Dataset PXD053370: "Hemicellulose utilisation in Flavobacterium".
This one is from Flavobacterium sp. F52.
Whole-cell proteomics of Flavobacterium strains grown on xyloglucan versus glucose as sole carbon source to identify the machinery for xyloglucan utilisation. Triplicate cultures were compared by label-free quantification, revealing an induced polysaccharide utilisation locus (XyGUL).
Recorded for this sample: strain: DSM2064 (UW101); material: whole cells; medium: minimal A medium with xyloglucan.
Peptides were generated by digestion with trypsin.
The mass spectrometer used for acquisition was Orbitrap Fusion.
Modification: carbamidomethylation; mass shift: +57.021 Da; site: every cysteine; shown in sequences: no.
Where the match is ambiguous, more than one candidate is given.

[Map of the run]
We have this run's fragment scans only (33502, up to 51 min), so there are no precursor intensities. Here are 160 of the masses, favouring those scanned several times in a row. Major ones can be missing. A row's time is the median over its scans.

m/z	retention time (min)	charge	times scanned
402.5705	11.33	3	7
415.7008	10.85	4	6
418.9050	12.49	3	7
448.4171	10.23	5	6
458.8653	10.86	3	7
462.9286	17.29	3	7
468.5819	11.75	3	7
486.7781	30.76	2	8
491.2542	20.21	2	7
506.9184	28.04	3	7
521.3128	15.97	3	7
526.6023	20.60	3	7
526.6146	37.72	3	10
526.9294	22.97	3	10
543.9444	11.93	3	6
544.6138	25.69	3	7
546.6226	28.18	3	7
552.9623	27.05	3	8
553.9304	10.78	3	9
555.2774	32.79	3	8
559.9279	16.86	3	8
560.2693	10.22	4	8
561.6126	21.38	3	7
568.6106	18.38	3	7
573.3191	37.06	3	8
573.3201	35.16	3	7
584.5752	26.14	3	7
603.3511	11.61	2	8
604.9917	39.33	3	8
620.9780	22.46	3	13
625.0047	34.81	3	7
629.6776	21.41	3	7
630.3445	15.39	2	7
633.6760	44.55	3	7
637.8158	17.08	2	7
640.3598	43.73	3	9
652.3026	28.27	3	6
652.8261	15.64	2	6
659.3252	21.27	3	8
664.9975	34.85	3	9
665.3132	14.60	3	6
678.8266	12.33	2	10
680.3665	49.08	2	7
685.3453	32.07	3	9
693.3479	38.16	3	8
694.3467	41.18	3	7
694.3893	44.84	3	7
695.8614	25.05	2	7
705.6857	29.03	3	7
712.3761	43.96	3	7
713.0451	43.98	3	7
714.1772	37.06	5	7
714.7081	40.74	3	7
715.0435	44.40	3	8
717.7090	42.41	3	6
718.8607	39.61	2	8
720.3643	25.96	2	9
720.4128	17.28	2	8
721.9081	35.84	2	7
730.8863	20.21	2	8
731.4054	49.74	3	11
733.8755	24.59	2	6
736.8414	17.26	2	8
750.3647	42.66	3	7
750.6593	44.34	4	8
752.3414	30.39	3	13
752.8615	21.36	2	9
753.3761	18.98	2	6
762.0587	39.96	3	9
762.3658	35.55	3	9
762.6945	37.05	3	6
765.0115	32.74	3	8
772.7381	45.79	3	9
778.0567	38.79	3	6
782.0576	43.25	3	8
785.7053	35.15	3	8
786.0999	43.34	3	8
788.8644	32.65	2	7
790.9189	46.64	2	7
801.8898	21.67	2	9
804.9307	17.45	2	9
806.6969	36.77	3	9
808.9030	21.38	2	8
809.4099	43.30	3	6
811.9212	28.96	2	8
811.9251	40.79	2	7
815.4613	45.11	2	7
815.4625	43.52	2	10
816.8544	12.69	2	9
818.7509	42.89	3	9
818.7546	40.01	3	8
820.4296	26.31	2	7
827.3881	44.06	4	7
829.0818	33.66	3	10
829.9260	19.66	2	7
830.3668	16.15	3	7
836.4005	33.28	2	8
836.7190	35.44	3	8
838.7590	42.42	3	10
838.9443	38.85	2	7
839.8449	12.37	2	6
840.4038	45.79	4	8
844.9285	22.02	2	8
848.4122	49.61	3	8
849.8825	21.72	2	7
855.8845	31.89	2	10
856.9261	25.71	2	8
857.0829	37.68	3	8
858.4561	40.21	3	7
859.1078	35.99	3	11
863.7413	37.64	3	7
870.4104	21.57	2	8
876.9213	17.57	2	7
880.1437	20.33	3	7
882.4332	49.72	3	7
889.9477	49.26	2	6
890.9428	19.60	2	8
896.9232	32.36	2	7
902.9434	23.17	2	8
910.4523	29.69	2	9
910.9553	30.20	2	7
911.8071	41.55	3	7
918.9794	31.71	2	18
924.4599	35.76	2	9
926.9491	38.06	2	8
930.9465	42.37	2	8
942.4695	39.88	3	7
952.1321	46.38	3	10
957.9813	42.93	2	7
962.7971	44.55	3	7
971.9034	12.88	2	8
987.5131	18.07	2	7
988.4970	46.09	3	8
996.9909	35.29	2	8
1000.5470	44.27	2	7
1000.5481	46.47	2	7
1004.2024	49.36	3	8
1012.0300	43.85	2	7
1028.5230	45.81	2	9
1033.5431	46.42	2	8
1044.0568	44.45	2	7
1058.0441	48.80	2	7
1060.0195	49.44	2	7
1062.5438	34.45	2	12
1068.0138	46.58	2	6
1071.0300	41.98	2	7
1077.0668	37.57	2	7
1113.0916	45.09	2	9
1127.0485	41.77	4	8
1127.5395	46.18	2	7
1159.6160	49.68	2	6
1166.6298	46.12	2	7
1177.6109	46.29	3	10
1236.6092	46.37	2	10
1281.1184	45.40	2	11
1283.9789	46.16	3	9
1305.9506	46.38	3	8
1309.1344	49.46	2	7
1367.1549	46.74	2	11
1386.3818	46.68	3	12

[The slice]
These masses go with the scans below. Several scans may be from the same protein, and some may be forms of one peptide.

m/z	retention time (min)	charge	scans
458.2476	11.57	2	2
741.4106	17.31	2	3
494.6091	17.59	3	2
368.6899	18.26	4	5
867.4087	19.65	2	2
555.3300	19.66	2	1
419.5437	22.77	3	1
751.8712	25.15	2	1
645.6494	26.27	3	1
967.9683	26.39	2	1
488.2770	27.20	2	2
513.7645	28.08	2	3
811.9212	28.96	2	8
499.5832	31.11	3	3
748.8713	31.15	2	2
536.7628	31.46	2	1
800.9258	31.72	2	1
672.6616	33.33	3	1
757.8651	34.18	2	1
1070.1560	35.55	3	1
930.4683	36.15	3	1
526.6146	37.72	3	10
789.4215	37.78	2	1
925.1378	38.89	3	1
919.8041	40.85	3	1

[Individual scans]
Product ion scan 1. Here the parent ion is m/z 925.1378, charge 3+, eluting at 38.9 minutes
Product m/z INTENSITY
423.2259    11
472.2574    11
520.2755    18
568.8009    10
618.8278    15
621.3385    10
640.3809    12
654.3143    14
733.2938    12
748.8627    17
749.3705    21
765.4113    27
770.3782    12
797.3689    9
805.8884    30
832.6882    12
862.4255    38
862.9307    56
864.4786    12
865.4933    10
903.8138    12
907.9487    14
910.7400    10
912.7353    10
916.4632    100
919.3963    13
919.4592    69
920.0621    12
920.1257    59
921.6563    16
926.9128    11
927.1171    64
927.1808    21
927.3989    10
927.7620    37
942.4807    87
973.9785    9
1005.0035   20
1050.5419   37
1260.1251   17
Call: TRPLTAGMNPPVNM(+15.99)NIDAVTLQFEK, fairly high
Assignments: 423.2259 is y3+, 520.2755 is b10++, 568.8009 is b11++, 640.3809 is b6+, 748.8627 is b14++, 749.3705 is b14++ iso1, 765.4113 is y6+, 797.3689 is b15-NH3++, 805.8884 is b15++, 862.4255 is b16++, 862.9307 is b16++ iso1, 864.4786 is y7+, 907.9487 is y16-NH3++, 916.4632 is y16++, 919.4592 is precursor-NH3+++, 942.4807 is b9+, 1005.0035 is b19++, 1050.5419 is y9+

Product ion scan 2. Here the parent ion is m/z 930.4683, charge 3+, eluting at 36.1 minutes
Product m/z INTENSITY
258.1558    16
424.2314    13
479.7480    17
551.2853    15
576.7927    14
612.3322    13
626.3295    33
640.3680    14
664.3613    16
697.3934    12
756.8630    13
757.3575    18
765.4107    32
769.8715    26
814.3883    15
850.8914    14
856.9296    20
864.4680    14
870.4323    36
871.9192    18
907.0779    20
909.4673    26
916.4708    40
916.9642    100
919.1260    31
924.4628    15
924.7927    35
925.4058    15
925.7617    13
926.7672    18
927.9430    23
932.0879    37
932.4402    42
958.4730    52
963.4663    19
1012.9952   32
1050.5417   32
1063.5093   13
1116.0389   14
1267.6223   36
Against scan 1, this peptide measures about 15.99 Da heavier. The peaks in common include scan 1's b6+, y6+, y7+, y9+ and y16++. Shifted by that mass, divided by the ion's charge: that scan's b9+ to 958.4730, b11++ to 576.7927, b14++ to 756.8630, b16++ to 870.4323, b19++ to 1012.9952.
Call: TRPLTAGM(+15.99)NPPVNM(+15.99)NIDAVTLQFEK, high
Assignments: 258.1558 is b2+, 424.2314 is y7-NH3++, 479.7480 is b9++, 551.2853 is y4+, 576.7927 is b11++, 626.3295 is b12++, 640.3680 is b6+, 664.3613 is y5+, 697.3934 is b7+, 756.8630 is b14++, 765.4107 is y6+, 769.8715 is y13++, 864.4680 is y7+, 870.4323 is b16++, 916.4708 is y16++, 924.4628 is precursor-H2O+++, 924.7927 is precursor-NH3+++, 927.9430 is b17++, 958.4730 is b9+, 963.4663 is b18++, 1012.9952 is b19++, 1050.5417 is y9+, 1063.5093 is b20++

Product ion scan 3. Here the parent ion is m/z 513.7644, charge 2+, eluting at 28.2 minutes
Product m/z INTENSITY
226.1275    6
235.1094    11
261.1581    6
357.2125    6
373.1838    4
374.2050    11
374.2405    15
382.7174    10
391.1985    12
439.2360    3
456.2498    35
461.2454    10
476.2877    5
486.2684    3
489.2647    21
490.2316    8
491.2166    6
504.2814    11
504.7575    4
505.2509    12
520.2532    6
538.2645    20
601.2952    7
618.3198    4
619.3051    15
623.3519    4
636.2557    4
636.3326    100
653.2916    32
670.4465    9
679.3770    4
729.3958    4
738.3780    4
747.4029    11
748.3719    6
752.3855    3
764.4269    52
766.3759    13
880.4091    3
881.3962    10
Call: DFKFDLNK, high
Assignments: 235.1094 is a2+, 261.1581 is y2+, 357.2125 is y3-NH3+, 373.1838 is b3-H2O+, 374.2050 is y6-NH3++, 374.2405 is y3+, 382.7174 is y6++, 391.1985 is b3+, 456.2498 is y7++, 489.2647 is y4+, 490.2316 is internal FDLN, 504.2814 is internal KFDL, 504.7575 is precursor-H2O++, 505.2509 is precursor-NH3++, 520.2532 is b4-H2O+, 538.2645 is b4+, 618.3198 is y5-H2O+, 619.3051 is y5-NH3+, 636.3326 is y5+, 653.2916 is b5+, 738.3780 is a6+, 747.4029 is y6-NH3+, 764.4269 is y6+, 766.3759 is b6+, 880.4091 is b7+

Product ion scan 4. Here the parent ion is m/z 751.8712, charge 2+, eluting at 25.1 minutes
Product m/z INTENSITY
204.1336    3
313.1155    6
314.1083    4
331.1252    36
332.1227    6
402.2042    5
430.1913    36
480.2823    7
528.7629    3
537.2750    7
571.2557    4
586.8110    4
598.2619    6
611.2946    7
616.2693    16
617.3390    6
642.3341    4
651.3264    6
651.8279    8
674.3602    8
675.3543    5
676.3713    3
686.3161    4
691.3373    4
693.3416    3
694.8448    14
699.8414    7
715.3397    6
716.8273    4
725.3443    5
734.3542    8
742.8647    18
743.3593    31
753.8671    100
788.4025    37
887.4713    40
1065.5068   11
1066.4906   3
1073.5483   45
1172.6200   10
Call: NSEVWVNGHYLGK, high
Assignments: 204.1336 is y2+, 313.1155 is b3-H2O+, 331.1252 is b3+, 430.1913 is b4+, 480.2823 is y4+, 528.7629 is y9-NH3++, 537.2750 is y9++, 586.8110 is y10++, 598.2619 is b5-H2O+, 616.2693 is b5+, 617.3390 is y5+, 642.3341 is y11-H2O++, 651.3264 is y11++, 651.8279 is y11++ iso1, 674.3602 is y6+, 694.8448 is y12++, 715.3397 is b6+, 742.8647 is precursor-H2O++, 743.3593 is precursor-NH3++, 788.4025 is y7+, 887.4713 is y8+, 1073.5483 is y9+, 1172.6200 is y10+

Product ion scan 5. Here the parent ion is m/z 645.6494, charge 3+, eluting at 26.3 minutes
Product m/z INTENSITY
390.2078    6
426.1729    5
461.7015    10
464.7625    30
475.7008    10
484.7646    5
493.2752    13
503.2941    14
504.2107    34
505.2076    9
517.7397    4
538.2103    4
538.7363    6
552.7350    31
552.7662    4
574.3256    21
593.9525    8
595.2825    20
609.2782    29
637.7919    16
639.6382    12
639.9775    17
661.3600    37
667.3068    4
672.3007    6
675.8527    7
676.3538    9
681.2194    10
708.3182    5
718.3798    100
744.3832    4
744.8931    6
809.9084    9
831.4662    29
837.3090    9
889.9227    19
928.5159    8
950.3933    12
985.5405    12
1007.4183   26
Call: GVCMHHDLGPLGSAINTR, high
Assignments: 390.2078 is y3+, 464.7625 is y9++, 475.7008 is b8++, 484.7646 is y10-NH3++, 493.2752 is y10++, 503.2941 is y4+, 504.2107 is b9++, 552.7350 is b10++, 574.3256 is y5+, 609.2782 is b11++, 637.7919 is b12++, 639.6382 is precursor-H2O+++, 639.9775 is precursor-NH3+++, 661.3600 is y6+, 672.3007 is b13-H2O++, 675.8527 is y13++, 676.3538 is y13++ iso1, 718.3798 is y7+, 744.3832 is y14++, 809.9084 is y15++, 831.4662 is y8+, 837.3090 is b7+, 889.9227 is y16++, 928.5159 is y9+, 950.3933 is b8+, 985.5405 is y10+, 1007.4183 is b9+

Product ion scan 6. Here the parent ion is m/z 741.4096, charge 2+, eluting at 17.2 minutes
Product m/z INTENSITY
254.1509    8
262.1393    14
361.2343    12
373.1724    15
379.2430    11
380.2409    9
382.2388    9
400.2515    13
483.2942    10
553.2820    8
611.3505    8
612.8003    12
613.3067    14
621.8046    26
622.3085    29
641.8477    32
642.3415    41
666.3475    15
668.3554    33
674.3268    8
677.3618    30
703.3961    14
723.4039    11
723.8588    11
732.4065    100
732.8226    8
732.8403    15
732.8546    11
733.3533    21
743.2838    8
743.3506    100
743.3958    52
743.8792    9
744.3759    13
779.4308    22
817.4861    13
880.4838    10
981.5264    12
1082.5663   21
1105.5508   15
Call: KATVTTTIFKEDK, high
Assignments: 262.1393 is y2+, 373.1724 is y3-H2O+, 382.2388 is b4-H2O+, 400.2515 is b4+, 483.2942 is b5-H2O+, 641.8477 is y11++, 666.3475 is y5+, 668.3554 is b12++, 677.3618 is y12++, 703.3961 is b7+, 732.4065 is precursor-H2O++, 779.4308 is y6+, 880.4838 is y7+, 981.5264 is y8+, 1082.5663 is y9+

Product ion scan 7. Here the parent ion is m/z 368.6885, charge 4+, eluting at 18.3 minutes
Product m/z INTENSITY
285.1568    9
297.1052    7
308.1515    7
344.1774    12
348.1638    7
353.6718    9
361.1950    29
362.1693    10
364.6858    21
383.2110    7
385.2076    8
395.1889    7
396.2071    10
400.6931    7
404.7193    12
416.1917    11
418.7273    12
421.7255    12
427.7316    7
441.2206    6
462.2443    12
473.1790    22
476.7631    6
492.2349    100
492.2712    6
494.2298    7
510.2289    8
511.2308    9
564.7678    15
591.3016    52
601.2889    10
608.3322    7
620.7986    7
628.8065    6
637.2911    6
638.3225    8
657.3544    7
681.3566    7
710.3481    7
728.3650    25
Call: SKKGDDLHVMWR, fairly high
Assignments: 344.1774 is y2-NH3+, 361.1950 is y2+, 364.6858 is y5++, 441.2206 is b8++, 462.2443 is y11+++, 492.2349 is y3+, 564.7678 is y9++, 591.3016 is y4+, 628.8065 is y10++, 728.3650 is y5+

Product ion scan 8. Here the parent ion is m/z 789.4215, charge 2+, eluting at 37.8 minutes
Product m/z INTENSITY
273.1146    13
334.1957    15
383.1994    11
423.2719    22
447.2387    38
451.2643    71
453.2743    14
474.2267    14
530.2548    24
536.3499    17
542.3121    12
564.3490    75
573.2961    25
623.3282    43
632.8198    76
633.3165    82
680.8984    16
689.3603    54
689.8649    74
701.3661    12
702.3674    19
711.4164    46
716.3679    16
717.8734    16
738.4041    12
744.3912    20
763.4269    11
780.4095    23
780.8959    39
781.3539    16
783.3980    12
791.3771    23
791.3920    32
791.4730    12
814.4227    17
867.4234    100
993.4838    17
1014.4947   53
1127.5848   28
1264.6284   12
Call: TVLHIFPHWNWK, high
Assignments: 423.2719 is a4+, 447.2387 is y3+, 451.2643 is b4+, 536.3499 is a5+, 564.3490 is b5+, 623.3282 is b10++, 632.8198 is y9++, 633.3165 is y4+, 689.3603 is y10++, 689.8649 is y10++ iso1, 711.4164 is b6+, 716.3679 is b11++, 780.4095 is precursor-H2O++, 867.4234 is y6+, 1014.4947 is y7+, 1127.5848 is y8+, 1264.6284 is y9+

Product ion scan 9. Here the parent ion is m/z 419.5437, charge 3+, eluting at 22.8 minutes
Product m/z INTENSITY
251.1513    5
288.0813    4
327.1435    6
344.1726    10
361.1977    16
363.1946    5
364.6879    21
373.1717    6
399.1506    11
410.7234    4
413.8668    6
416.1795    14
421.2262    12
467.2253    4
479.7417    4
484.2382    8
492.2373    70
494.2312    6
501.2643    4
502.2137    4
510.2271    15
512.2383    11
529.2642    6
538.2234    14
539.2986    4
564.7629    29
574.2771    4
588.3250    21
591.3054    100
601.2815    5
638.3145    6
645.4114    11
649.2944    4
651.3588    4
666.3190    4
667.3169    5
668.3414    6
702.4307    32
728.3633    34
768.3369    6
Against scan 7, this peptide measures about 215.12 Da lighter. Recurring here: that scan's y2+, y3+, y4+, y5+, y5++ and y9++.
Call: KGDDLHVMWR, high
Assignments: 251.1513 is internal LH, 288.0813 is internal GDD, 344.1726 is y2-NH3+, 361.1977 is y2+, 364.6879 is y5++, 399.1506 is b4-NH3+, 413.8668 is precursor-NH3+++, 416.1795 is b4+, 421.2262 is y6++, 492.2373 is y3+, 501.2643 is a5+, 512.2383 is b5-NH3+, 529.2642 is b5+, 564.7629 is y9++, 574.2771 is y4-NH3+, 591.3054 is y4+, 649.2944 is b6-NH3+, 666.3190 is b6+, 728.3633 is y5+

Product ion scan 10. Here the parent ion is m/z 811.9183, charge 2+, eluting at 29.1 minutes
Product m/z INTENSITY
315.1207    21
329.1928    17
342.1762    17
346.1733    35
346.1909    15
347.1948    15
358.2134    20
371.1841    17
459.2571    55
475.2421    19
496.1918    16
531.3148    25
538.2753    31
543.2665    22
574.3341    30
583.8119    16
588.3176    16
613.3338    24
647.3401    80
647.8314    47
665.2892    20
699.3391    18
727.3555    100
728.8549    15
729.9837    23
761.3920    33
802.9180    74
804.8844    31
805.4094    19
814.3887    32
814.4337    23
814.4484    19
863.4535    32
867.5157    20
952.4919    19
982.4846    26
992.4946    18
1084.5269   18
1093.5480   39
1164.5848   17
Call: TPFIATETTSGLQTR, high
Assignments: 346.1733 is b3+, 358.2134 is internal PFI, 459.2571 is b4+, 538.2753 is y10-H2O++, 574.3341 is y5+, 613.3338 is b6-H2O+, 761.3920 is y14++, 802.9180 is precursor-H2O++, 863.4535 is y8+, 992.4946 is y9+, 1093.5480 is y10+, 1164.5848 is y11+

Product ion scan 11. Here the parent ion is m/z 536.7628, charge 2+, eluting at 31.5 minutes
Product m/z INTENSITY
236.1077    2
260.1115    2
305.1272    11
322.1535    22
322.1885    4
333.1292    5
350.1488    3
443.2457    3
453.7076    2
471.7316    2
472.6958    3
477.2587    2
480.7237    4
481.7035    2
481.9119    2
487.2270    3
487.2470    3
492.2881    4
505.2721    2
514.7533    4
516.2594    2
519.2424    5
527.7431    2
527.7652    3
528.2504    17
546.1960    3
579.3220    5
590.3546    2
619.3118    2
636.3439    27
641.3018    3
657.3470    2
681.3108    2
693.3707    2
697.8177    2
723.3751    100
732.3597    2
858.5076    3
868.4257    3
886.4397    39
Call: WYSGSGIFR, high
Assignments: 322.1535 is a2+, 322.1885 is y2+, 350.1488 is b2+, 492.2881 is y4+, 528.2504 is precursor-NH3++, 579.3220 is y5+, 619.3118 is y6-NH3+, 636.3439 is y6+, 723.3751 is y7+, 868.4257 is y8-H2O+, 886.4397 is y8+

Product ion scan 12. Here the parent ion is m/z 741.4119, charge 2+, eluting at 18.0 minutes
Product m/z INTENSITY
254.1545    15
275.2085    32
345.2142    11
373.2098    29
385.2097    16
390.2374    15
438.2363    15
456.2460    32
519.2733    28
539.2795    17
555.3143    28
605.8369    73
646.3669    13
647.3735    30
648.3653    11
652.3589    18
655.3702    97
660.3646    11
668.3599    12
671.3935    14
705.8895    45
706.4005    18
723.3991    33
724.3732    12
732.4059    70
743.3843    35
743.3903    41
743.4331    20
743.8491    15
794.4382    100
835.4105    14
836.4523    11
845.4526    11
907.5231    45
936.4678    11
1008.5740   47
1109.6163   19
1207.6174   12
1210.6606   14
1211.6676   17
Call: ATVTTTIFKEDKK, high
Assignments: 254.1545 is b3-H2O+, 275.2085 is y2+, 345.2142 is a4+, 373.2098 is b4+, 390.2374 is y3+, 456.2460 is b5-H2O+, 519.2733 is y4+, 555.3143 is y9++, 605.8369 is y10++, 646.3669 is y11-H2O++, 647.3735 is y5+, 655.3702 is y11++, 668.3599 is b12++, 705.8895 is y12++, 732.4059 is precursor-H2O++, 794.4382 is y6+, 907.5231 is y7+, 1008.5740 is y8+, 1109.6163 is y9+, 1207.6174 is b11+, 1210.6606 is y10+, 1211.6676 is y10+ iso1

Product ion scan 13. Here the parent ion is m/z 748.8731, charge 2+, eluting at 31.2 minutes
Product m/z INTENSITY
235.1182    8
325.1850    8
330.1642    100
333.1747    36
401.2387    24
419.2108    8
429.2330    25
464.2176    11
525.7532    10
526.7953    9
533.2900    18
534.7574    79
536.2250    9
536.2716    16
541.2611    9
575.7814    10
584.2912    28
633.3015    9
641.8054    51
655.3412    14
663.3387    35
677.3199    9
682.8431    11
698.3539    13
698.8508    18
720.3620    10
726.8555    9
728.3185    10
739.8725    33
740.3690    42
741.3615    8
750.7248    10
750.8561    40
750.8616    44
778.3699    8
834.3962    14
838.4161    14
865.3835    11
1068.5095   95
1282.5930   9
Call: TLDVPHDWSIEGK, high
Assignments: 235.1182 is internal PH, 330.1642 is b3+, 333.1747 is y3+, 401.2387 is a4+, 429.2330 is b4+, 525.7532 is y9-H2O++, 533.2900 is y5+, 534.7574 is y9++, 536.2250 is internal PHDW, 575.7814 is y10-NH3++, 584.2912 is y10++, 641.8054 is y11++, 663.3387 is b6+, 698.3539 is y12++, 698.8508 is y12++ iso1, 739.8725 is precursor-H2O++, 740.3690 is precursor-H2O++ iso1, 778.3699 is b7+, 834.3962 is y7+, 1068.5095 is y9+, 1282.5930 is y11+

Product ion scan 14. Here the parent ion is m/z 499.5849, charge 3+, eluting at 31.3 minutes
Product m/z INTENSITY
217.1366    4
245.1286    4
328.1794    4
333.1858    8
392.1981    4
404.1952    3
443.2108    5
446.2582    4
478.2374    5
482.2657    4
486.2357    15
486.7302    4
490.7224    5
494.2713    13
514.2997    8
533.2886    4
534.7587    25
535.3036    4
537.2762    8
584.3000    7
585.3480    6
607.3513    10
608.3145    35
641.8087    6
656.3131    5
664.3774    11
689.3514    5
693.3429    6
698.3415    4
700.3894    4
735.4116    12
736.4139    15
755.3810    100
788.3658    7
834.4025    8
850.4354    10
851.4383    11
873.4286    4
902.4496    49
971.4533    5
Same neutral mass as scan 13, in a different charge state and at about the same time. Recurring here: scan 13's y5+, y7+, y9++, y10++, y11++ and y12++.
Call: TLDVPHDWSIEGK, high
Assignments: 446.2582 is y4+, 486.2357 is y8++, 533.2886 is y5+, 534.7587 is y9++, 584.3000 is y10++, 641.8087 is y11++, 689.3514 is y12-H2O++, 698.3415 is y12++, 834.4025 is y7+, 971.4533 is y8+

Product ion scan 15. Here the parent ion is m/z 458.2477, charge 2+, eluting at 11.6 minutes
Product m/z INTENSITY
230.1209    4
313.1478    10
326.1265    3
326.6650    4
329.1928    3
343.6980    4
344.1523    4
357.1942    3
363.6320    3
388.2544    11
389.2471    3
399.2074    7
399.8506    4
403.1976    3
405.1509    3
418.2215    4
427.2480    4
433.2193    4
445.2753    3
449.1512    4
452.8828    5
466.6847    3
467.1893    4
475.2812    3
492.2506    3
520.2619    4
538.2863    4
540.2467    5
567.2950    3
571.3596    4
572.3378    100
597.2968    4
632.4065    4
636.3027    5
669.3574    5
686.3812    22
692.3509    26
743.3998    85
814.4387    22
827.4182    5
Call: TAGNPSQLK, high
Assignments: 313.1478 is internal PSQ, 343.6980 is y6++, 344.1523 is b4+, 388.2544 is y3+, 399.2074 is y8-NH3++, 475.2812 is y4+, 572.3378 is y5+, 669.3574 is y6-NH3+, 686.3812 is y6+, 743.3998 is y7+, 814.4387 is y8+

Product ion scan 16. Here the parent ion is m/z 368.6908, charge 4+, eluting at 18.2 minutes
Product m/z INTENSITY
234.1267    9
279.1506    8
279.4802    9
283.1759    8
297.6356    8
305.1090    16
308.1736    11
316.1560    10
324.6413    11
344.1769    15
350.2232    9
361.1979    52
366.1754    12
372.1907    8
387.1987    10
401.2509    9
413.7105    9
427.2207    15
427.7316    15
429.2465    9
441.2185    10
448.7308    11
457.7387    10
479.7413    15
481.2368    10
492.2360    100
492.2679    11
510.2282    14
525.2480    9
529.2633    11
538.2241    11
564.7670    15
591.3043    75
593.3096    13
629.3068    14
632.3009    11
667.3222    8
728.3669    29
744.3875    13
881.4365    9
Same precursor as scan 7 and at about the same time. Recurring here: that scan's y2+, y3+, y4+, y5+ and y9++.
Call: SKKGDDLHVMWR, high
Assignments: 316.1560 is b6++, 344.1769 is y2-NH3+, 361.1979 is y2+, 366.1754 is internal DLH, 401.2509 is b4+, 429.2465 is internal KKGD, 492.2360 is y3+, 564.7670 is y9++, 591.3043 is y4+, 728.3669 is y5+, 744.3875 is b7+, 881.4365 is b8+

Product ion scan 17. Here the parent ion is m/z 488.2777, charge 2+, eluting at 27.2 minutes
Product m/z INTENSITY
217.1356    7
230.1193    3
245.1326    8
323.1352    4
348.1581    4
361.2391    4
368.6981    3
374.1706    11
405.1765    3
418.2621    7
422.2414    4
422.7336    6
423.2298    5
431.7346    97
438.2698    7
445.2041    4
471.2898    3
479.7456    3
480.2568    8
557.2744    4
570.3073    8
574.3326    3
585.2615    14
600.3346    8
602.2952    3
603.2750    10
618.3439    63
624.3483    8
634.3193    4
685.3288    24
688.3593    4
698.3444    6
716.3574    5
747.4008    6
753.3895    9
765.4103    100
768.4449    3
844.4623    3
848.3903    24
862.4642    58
Call: IPFEAGTLK, high
Assignments: 361.2391 is y3+, 374.1706 is internal PFE, 405.1765 is internal FEAG, 418.2621 is y4+, 422.7336 is y8-H2O++, 431.7346 is y8++, 445.2041 is internal PFEA, 471.2898 is y5-H2O+, 600.3346 is y6-H2O+, 603.2750 is internal PFEAGT, 618.3439 is y6+, 688.3593 is a7+, 698.3444 is b7-H2O+, 716.3574 is b7+, 747.4008 is y7-H2O+, 765.4103 is y7+, 844.4623 is y8-H2O+, 862.4642 is y8+

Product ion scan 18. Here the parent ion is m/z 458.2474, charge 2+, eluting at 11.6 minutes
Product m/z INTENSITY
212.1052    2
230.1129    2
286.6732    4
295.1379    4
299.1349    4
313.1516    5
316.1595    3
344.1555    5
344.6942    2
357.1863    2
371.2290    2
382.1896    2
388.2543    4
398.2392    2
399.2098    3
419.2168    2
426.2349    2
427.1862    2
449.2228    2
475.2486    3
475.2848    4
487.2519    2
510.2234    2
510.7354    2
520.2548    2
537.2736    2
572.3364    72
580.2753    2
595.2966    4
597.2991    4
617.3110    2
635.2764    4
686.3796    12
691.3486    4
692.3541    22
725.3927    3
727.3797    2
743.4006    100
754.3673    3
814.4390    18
Same precursor as scan 15 and at about the same time. Shared peaks include that scan's b4+, y3+, y4+, y5+, y6+, y7+ and y8+.
Call: TAGNPSQLK, high
Assignments: 212.1052 is b3-H2O+, 230.1129 is b3+, 286.6732 is y5++, 295.1379 is internal PSQ-H2O, 299.1349 is internal NPS, 313.1516 is internal PSQ, 316.1595 is a4+, 344.1555 is b4+, 371.2290 is y3-NH3+, 388.2543 is y3+, 399.2098 is y8-NH3++, 426.2349 is internal PSQL, 475.2848 is y4+, 510.2234 is b6-H2O+, 572.3364 is y5+, 686.3796 is y6+, 725.3927 is y7-H2O+, 743.4006 is y7+, 814.4390 is y8+

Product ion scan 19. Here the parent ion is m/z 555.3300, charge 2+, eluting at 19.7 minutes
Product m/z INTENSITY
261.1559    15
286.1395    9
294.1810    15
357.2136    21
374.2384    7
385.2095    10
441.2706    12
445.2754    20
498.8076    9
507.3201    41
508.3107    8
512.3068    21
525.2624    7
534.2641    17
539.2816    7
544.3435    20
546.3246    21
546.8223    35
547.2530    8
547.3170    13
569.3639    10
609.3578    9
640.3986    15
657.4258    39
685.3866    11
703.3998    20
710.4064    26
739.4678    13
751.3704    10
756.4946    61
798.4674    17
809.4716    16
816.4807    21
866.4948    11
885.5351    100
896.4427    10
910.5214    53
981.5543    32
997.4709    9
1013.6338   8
Relative to scan 6, the neutral mass is about 372.16 Da lighter. Recurring here: scan 6's b7+. Moved by the same mass: that scan's y5+ to 294.1810 (y2+ here), y8+ to 609.3578 (y5+ here), y9+ to 710.4064 (y6+ here).
Call: KATVTTTIFK, high
Assignments: 294.1810 is y2+, 508.3107 is y4+, 546.3246 is precursor-H2O++, 546.8223 is precursor-NH3++, 609.3578 is y5+, 685.3866 is b7-H2O+, 703.3998 is b7+, 710.4064 is y6+, 798.4674 is b8-H2O+, 809.4716 is y7+, 816.4807 is b8+, 910.5214 is y8+, 981.5543 is y9+

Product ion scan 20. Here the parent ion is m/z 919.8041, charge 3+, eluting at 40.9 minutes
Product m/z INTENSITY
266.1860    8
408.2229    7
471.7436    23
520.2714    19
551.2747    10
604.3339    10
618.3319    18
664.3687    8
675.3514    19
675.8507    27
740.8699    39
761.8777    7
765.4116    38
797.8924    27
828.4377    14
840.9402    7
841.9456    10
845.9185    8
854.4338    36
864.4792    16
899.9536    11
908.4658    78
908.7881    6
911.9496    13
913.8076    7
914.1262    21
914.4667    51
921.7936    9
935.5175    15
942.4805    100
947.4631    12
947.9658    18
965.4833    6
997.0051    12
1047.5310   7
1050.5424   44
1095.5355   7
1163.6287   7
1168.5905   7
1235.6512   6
Compared with scan 1, the neutral mass is about 16.00 Da lighter. The peaks in common include that scan's b9+, b10++, y6+, y7+ and y9+. Moved by the same mass, divided by the ion's charge: scan 1's b14++ to 740.8699, b15++ to 797.8924, b16++ to 854.4338, b19++ to 997.0051, y16++ to 908.4658.
Call: TRPLTAGMNPPVNMNIDAVTLQFEK, high
Assignments: 408.2229 is internal NPPV, 471.7436 is b9++, 520.2714 is b10++, 618.3319 is b12++, 664.3687 is y5+, 675.3514 is b13++, 675.8507 is b13++ iso1, 740.8699 is b14++, 761.8777 is y13++, 765.4116 is y6+, 797.8924 is b15++, 828.4377 is b8+, 845.9185 is b16-NH3++, 854.4338 is b16++, 864.4792 is y7+, 899.9536 is y16-NH3++, 908.4658 is y16++, 911.9496 is b17++, 913.8076 is precursor-H2O+++, 914.1262 is precursor-NH3+++, 914.4667 is precursor-NH3+++ iso1, 935.5175 is y8+, 942.4805 is b9+, 947.4631 is b18++, 947.9658 is b18++ iso1, 965.4833 is y17++, 997.0051 is b19++, 1047.5310 is b20++, 1050.5424 is y9+, 1163.6287 is y10+, 1235.6512 is b12+

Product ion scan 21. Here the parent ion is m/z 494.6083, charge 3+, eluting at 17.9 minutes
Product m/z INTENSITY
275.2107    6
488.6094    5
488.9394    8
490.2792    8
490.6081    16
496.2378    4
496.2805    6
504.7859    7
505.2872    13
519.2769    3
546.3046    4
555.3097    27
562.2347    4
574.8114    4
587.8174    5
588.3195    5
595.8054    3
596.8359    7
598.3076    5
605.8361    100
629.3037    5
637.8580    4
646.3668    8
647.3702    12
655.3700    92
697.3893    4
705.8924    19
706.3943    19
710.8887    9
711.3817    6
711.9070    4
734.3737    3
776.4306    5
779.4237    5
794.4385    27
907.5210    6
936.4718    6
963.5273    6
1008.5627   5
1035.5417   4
The same neutral mass as scan 12, in a different charge state and at about the same time. Recurring here: that scan's y5+, y6+, y7+, y8+, y9++, y10++, y11++ and y12++.
Call: ATVTTTIFKEDKK, high
Assignments: 488.6094 is precursor-H2O+++, 488.9394 is precursor-NH3+++, 504.7859 is y8++, 519.2769 is y4+, 546.3046 is y9-H2O++, 555.3097 is y9++, 596.8359 is y10-H2O++, 605.8361 is y10++, 646.3668 is y11-H2O++, 647.3702 is y5+, 655.3700 is y11++, 705.8924 is y12++, 706.3943 is y12++ iso1, 776.4306 is y6-H2O+, 794.4385 is y6+, 907.5210 is y7+, 1008.5627 is y8+

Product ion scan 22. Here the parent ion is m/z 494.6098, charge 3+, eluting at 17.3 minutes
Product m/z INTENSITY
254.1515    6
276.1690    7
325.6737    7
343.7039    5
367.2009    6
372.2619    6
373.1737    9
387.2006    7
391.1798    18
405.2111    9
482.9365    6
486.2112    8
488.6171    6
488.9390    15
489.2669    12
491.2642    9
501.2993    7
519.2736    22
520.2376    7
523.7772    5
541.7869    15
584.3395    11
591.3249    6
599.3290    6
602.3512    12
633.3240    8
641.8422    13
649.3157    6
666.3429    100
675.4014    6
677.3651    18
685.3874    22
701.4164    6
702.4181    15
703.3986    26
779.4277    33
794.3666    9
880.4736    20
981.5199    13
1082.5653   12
The same neutral mass as scan 6, at another charge and at about the same time. The peaks in common include that scan's b7+, y5+, y6+, y7+, y8+, y9+, y11++ and y12++.
Call: KATVTTTIFKEDK, high
Assignments: 276.1690 is internal FK, 373.1737 is y3-H2O+, 387.2006 is internal FKE-H2O, 391.1798 is y3+, 405.2111 is internal FKE, 488.9390 is precursor-NH3+++, 491.2642 is y8++, 501.2993 is b5+, 519.2736 is y4+, 520.2376 is internal FKED, 541.7869 is y9++, 584.3395 is b6-H2O+, 591.3249 is y10++, 602.3512 is b6+, 633.3240 is y11-NH3++, 641.8422 is y11++, 649.3157 is y5-NH3+, 666.3429 is y5+, 675.4014 is a7+, 677.3651 is y12++, 685.3874 is b7-H2O+, 703.3986 is b7+, 779.4277 is y6+, 880.4736 is y7+, 981.5199 is y8+, 1082.5653 is y9+

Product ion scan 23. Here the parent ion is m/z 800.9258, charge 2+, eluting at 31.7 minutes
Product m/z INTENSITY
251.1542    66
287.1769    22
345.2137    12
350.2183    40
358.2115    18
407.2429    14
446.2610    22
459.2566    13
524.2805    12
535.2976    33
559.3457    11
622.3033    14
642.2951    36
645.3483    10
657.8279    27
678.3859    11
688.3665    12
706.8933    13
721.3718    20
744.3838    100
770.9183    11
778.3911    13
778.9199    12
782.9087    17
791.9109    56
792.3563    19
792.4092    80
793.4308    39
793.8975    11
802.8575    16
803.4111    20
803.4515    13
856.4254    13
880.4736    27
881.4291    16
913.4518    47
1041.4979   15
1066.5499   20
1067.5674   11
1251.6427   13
Call: LHVGQWGTYITTPK, high
Assignments: 251.1542 is b2+, 345.2137 is y3+, 350.2183 is b3+, 407.2429 is b4+, 446.2610 is y4+, 535.2976 is b5+, 559.3457 is y5+, 721.3718 is b6+, 744.3838 is y13++, 778.3911 is b7+, 791.9109 is precursor-H2O++, 792.4092 is precursor-NH3++, 880.4736 is y8+, 1066.5499 is y9+, 1251.6427 is y11+

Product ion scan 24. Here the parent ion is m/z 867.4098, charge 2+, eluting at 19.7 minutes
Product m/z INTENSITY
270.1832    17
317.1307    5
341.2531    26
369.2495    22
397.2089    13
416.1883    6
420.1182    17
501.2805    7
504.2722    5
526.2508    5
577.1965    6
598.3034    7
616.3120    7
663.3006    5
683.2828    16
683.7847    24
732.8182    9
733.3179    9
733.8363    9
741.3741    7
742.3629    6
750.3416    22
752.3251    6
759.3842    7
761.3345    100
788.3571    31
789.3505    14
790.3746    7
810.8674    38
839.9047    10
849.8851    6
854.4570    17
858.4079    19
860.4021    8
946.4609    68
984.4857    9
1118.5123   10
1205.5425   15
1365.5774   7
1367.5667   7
Call: IVGVCSGDPVSHESYK, high
Assignments: 270.1832 is b3+, 341.2531 is a4+, 369.2495 is b4+, 397.2089 is y3+, 420.1182 is internal CSGD, 526.2508 is y4+, 598.3034 is b6-H2O+, 616.3120 is b6+, 663.3006 is y5+, 683.2828 is y12++, 683.7847 is y12++ iso1, 732.8182 is y13++, 733.3179 is y6-NH3+, 750.3416 is y6+, 752.3251 is y14-H2O++, 761.3345 is y14++, 788.3571 is b8+, 810.8674 is y15++, 858.4079 is precursor-H2O++, 946.4609 is y8+, 984.4857 is b10+, 1118.5123 is y10+, 1205.5425 is y11+, 1365.5774 is y12+

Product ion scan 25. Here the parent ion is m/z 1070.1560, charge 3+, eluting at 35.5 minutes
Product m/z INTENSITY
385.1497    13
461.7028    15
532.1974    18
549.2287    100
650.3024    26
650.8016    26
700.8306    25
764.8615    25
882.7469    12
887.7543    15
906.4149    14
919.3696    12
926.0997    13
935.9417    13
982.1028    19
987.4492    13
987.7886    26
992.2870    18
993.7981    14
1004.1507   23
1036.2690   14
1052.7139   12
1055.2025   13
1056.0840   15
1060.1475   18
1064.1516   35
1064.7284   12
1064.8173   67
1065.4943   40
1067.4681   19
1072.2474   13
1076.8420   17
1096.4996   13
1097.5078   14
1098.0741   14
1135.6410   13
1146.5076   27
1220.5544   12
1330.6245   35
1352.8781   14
Call: FTEGNPGNTVSAYDQVQTPWGSTHEATWK, low
Assignments: 532.1974 is b5-NH3+, 549.2287 is b5+, 650.3024 is y11++, 650.8016 is y11++ iso1, 700.8306 is y12++, 764.8615 is y13++, 935.9417 is y16++, 987.4492 is y27+++, 987.7886 is y27+++ iso1, 1064.1516 is precursor-H2O+++, 1096.4996 is y19++, 1330.6245 is y24++

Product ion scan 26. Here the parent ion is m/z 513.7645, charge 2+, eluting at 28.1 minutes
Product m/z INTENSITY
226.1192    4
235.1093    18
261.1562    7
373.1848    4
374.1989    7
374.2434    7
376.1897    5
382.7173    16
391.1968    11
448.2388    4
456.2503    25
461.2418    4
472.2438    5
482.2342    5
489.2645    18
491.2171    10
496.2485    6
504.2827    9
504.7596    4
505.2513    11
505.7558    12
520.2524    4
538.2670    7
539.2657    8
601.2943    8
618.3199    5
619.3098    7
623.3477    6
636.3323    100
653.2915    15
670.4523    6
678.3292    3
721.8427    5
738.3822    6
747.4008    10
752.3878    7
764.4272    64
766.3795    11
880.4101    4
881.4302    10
Same precursor as scan 3 and at about the same time. Shared peaks include scan 3's b7+, y2+, y3+, y4+, y5+, y6+, y6++ and y7++.
Call: DFKFDLNK, high
Assignments: 235.1093 is a2+, 261.1562 is y2+, 373.1848 is b3-H2O+, 374.1989 is y6-NH3++, 374.2434 is y3+, 382.7173 is y6++, 391.1968 is b3+, 456.2503 is y7++, 472.2438 is y4-NH3+, 489.2645 is y4+, 504.2827 is internal KFDL, 504.7596 is precursor-H2O++, 505.2513 is precursor-NH3++, 505.7558 is precursor-NH3++ iso1, 520.2524 is b4-H2O+, 538.2670 is b4+, 618.3199 is y5-H2O+, 619.3098 is y5-NH3+, 636.3323 is y5+, 653.2915 is b5+, 738.3822 is a6+, 747.4008 is y6-NH3+, 764.4272 is y6+, 766.3795 is b6+, 880.4101 is b7+

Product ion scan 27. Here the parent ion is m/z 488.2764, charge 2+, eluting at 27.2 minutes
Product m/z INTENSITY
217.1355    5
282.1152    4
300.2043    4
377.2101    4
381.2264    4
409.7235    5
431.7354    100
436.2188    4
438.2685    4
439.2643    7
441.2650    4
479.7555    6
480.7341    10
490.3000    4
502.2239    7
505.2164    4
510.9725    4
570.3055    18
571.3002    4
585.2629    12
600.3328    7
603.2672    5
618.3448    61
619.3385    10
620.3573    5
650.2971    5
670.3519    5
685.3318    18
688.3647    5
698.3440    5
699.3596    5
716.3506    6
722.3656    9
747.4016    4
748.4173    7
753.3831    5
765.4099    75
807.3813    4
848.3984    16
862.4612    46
Same precursor as scan 17 and at about the same time. Recurring here: that scan's b7+, y6+, y7+, y8+ and y8++.
Call: IPFEAGTLK, fairly high
Assignments: 431.7354 is y8++, 502.2239 is internal PFEAG, 600.3328 is y6-H2O+, 618.3448 is y6+, 688.3647 is a7+, 698.3440 is b7-H2O+, 716.3506 is b7+, 747.4016 is y7-H2O+, 765.4099 is y7+, 862.4612 is y8+

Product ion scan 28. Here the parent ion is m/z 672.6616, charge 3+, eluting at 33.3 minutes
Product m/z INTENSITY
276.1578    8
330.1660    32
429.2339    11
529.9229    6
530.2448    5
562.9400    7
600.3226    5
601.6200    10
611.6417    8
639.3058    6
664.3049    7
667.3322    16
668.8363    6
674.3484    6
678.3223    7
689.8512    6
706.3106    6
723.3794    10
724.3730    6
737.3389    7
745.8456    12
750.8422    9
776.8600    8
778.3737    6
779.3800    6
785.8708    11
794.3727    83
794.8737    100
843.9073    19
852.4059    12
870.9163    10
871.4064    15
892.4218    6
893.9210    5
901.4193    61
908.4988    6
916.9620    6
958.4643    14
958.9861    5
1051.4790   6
Compared with scan 14, the neutral mass is about 519.23 Da heavier. Shifted by that mass, divided by the ion's charge: that scan's y8++ to 745.8456 (y12++ here), y9++ to 794.3727 (y13++ here), y10++ to 843.9073 (y14++ here), y11++ to 901.4193 (y15++ here).
Call: TLDVPHDWSIEGKFDEK, high
Assignments: 276.1578 is y2+, 330.1660 is b3+, 429.2339 is b4+, 562.9400 is y14+++, 737.3389 is y12-NH3++, 745.8456 is y12++, 778.3737 is b7+, 785.8708 is y13-NH3++, 794.3727 is y13++, 794.8737 is y13++ iso1, 843.9073 is y14++, 852.4059 is y7+, 870.9163 is b15++, 892.4218 is y15-H2O++, 901.4193 is y15++, 1051.4790 is b9+

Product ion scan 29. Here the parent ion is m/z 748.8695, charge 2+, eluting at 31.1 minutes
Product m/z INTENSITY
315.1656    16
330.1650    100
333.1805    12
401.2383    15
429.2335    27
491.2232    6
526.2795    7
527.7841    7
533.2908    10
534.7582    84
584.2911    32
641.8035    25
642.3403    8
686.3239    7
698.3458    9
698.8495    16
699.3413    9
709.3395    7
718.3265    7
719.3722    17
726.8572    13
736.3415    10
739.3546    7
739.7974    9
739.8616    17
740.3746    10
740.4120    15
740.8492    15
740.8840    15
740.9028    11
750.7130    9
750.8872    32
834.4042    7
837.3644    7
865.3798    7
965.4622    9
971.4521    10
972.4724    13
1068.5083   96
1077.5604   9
Same precursor as scan 13 and at about the same time. Recurring here: that scan's b4+, y5+, y7+, y9+, y9++, y10++, y11++ and y12++.
Call: TLDVPHDWSIEGK, high
Assignments: 315.1656 is y3-H2O+, 330.1650 is b3+, 401.2383 is a4+, 429.2335 is b4+, 533.2908 is y5+, 534.7582 is y9++, 584.2911 is y10++, 641.8035 is y11++, 698.3458 is y12++, 719.3722 is y6+, 736.3415 is internal PHDWSI, 739.8616 is precursor-H2O++, 834.4042 is y7+, 971.4521 is y8+, 1068.5083 is y9+

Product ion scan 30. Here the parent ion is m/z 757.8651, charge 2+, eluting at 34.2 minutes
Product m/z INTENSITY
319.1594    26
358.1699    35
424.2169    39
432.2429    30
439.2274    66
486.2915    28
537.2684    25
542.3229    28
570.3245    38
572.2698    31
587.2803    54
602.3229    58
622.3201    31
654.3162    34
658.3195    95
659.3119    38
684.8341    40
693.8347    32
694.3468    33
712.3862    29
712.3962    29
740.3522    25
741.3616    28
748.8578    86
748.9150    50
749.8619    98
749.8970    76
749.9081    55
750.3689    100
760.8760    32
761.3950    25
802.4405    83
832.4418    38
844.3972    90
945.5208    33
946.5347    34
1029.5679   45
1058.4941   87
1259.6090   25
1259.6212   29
Call: AGQTVDVWAYYNK, high
Assignments: 358.1699 is b4+, 424.2169 is y3+, 439.2274 is b5-H2O+, 572.2698 is b6+, 587.2803 is y4+, 654.3162 is b7-NH3+, 658.3195 is y5+, 684.8341 is y11-H2O++, 693.8347 is y11++, 748.8578 is precursor-H2O++, 844.3972 is y6+, 1058.4941 is y8+

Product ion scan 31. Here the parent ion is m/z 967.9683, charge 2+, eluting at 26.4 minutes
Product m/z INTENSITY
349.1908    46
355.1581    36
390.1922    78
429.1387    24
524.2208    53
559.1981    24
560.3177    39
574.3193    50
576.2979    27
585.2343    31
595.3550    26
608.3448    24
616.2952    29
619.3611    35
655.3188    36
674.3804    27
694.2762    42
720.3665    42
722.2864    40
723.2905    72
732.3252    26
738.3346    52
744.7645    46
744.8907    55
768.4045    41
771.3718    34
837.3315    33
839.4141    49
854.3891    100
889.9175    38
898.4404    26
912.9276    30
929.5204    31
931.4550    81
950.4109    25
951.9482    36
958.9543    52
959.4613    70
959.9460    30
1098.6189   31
Same neutral mass as scan 5, in a different charge state and at about the same time. Recurring here: that scan's b8+, y5+ and y16++.
Call: GVCMHHDLGPLGSAINTR, fairly high
Assignments: 429.1387 is internal CMH, 574.3193 is y5+, 585.2343 is b5+, 722.2864 is b6+, 889.9175 is y16++, 950.4109 is b8+, 958.9543 is precursor-H2O++, 959.4613 is precursor-NH3++, 1098.6189 is y11+

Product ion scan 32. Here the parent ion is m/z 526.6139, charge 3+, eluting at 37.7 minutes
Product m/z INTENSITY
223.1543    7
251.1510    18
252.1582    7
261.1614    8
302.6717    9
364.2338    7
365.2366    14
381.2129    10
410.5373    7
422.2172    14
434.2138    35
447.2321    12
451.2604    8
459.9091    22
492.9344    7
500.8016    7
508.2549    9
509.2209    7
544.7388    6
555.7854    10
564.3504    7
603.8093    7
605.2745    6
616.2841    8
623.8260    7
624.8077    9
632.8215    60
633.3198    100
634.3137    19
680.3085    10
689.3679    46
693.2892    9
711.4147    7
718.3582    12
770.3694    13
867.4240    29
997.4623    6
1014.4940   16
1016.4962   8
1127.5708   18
Same neutral mass as scan 8, in a different charge state and at about the same time. The peaks in common include scan 8's b6+, y3+, y4+, y6+, y7+, y8+, y9++ and y10++.
Call: TVLHIFPHWNWK, high
Assignments: 223.1543 is internal LH-CO, 251.1510 is internal LH, 364.2338 is internal LHI, 422.2172 is y9+++, 434.2138 is y6++, 447.2321 is y3+, 451.2604 is b4+, 459.9091 is y10+++, 492.9344 is y11+++, 555.7854 is y8-NH3++, 564.3504 is b5+, 616.2841 is y4-NH3+, 632.8215 is y9++, 633.3198 is y4+, 689.3679 is y10++, 711.4147 is b6+, 770.3694 is y5+, 867.4240 is y6+, 997.4623 is y7-NH3+, 1014.4940 is y7+, 1127.5708 is y8+

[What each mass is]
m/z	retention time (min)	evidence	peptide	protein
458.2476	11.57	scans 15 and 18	TAGNPSQLK	Beta-galactosidase (A0ABY0LCZ1)
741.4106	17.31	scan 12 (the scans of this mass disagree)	ATVTTTIFKEDKK	Beta-galactosidase (A0ABY0LCZ1)
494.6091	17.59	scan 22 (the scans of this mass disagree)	KATVTTTIFKEDK	Beta-galactosidase (A0ABY0LCZ1)
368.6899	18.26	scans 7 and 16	SKKGDDLHVMWR	Beta-galactosidase (A0ABY0LCZ1)
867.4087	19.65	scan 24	IVGVCSGDPVSHESYK	Beta-galactosidase (A0ABY0LCZ1)
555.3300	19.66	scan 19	KATVTTTIFK	Beta-galactosidase (A0ABY0LCZ1)
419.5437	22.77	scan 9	KGDDLHVMWR	Beta-galactosidase (A0ABY0LCZ1)
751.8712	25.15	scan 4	NSEVWVNGHYLGK	a variant or close relative of Beta-galactosidase (A0ABY0LCZ1)
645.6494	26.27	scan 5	GVCMHHDLGPLGSAINTR	Beta-galactosidase (A0ABY0LCZ1)
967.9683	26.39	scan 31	GVCMHHDLGPLGSAINTR	Beta-galactosidase (A0ABY0LCZ1)
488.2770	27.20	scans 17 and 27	IPFEAGTLK	Beta-galactosidase (A0ABY0LCZ1)
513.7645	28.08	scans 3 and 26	DFKFDLNK	Beta-galactosidase (A0ABY0LCZ1)
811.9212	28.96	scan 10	TPFIATETTSGLQTR	Beta-galactosidase (A0ABY0LCZ1)
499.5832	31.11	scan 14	TLDVPHDWSIEGK	Beta-galactosidase (A0ABY0LCZ1)
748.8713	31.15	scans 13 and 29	TLDVPHDWSIEGK	Beta-galactosidase (A0ABY0LCZ1)
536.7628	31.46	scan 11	WYSGSGIFR	Beta-galactosidase (A0ABY0LCZ1)
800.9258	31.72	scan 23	LHVGQWGTYITTPK	Beta-galactosidase (A0ABY0LCZ1)
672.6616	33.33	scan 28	TLDVPHDWSIEGKFDEK	Beta-galactosidase (A0ABY0LCZ1)
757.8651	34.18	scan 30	AGQTVDVWAYYNK	a variant or close relative of Beta-galactosidase (A0ABY0LCZ1)
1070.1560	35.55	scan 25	FTEGNPGNTVSAYDQVQTPWGSTHEATWK (uncertain)	Beta-galactosidase (A0ABY0LCZ1), if the peptide is right
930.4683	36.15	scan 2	TRPLTAGM(+15.99)NPPVNM(+15.99)NIDAVTLQFEK	Beta-galactosidase (A0ABY0LCZ1)
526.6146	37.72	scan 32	TVLHIFPHWNWK	Beta-galactosidase (A0ABY0LCZ1)
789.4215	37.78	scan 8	TVLHIFPHWNWK	Beta-galactosidase (A0ABY0LCZ1)
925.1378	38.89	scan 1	TRPLTAGMNPPVNM(+15.99)NIDAVTLQFEK	Beta-galactosidase (A0ABY0LCZ1)
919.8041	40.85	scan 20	TRPLTAGMNPPVNMNIDAVTLQFEK	Beta-galactosidase (A0ABY0LCZ1)

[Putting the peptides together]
- Scans 1, 2, 3, 4, 5, 6, 7, 8, 9, 10, 11, 12, 13, 14, 15, 16, 17, 18, 19, 20, 21, 22, 23, 24, 26, 27, 28, 29, 30, 31 and 32: 19 peptides of Beta-galactosidase (SAMN02927916_1096, A0ABY0LCZ1, Flavobacterium anhuiense) or of its close relatives. Scan 25 may belong here too.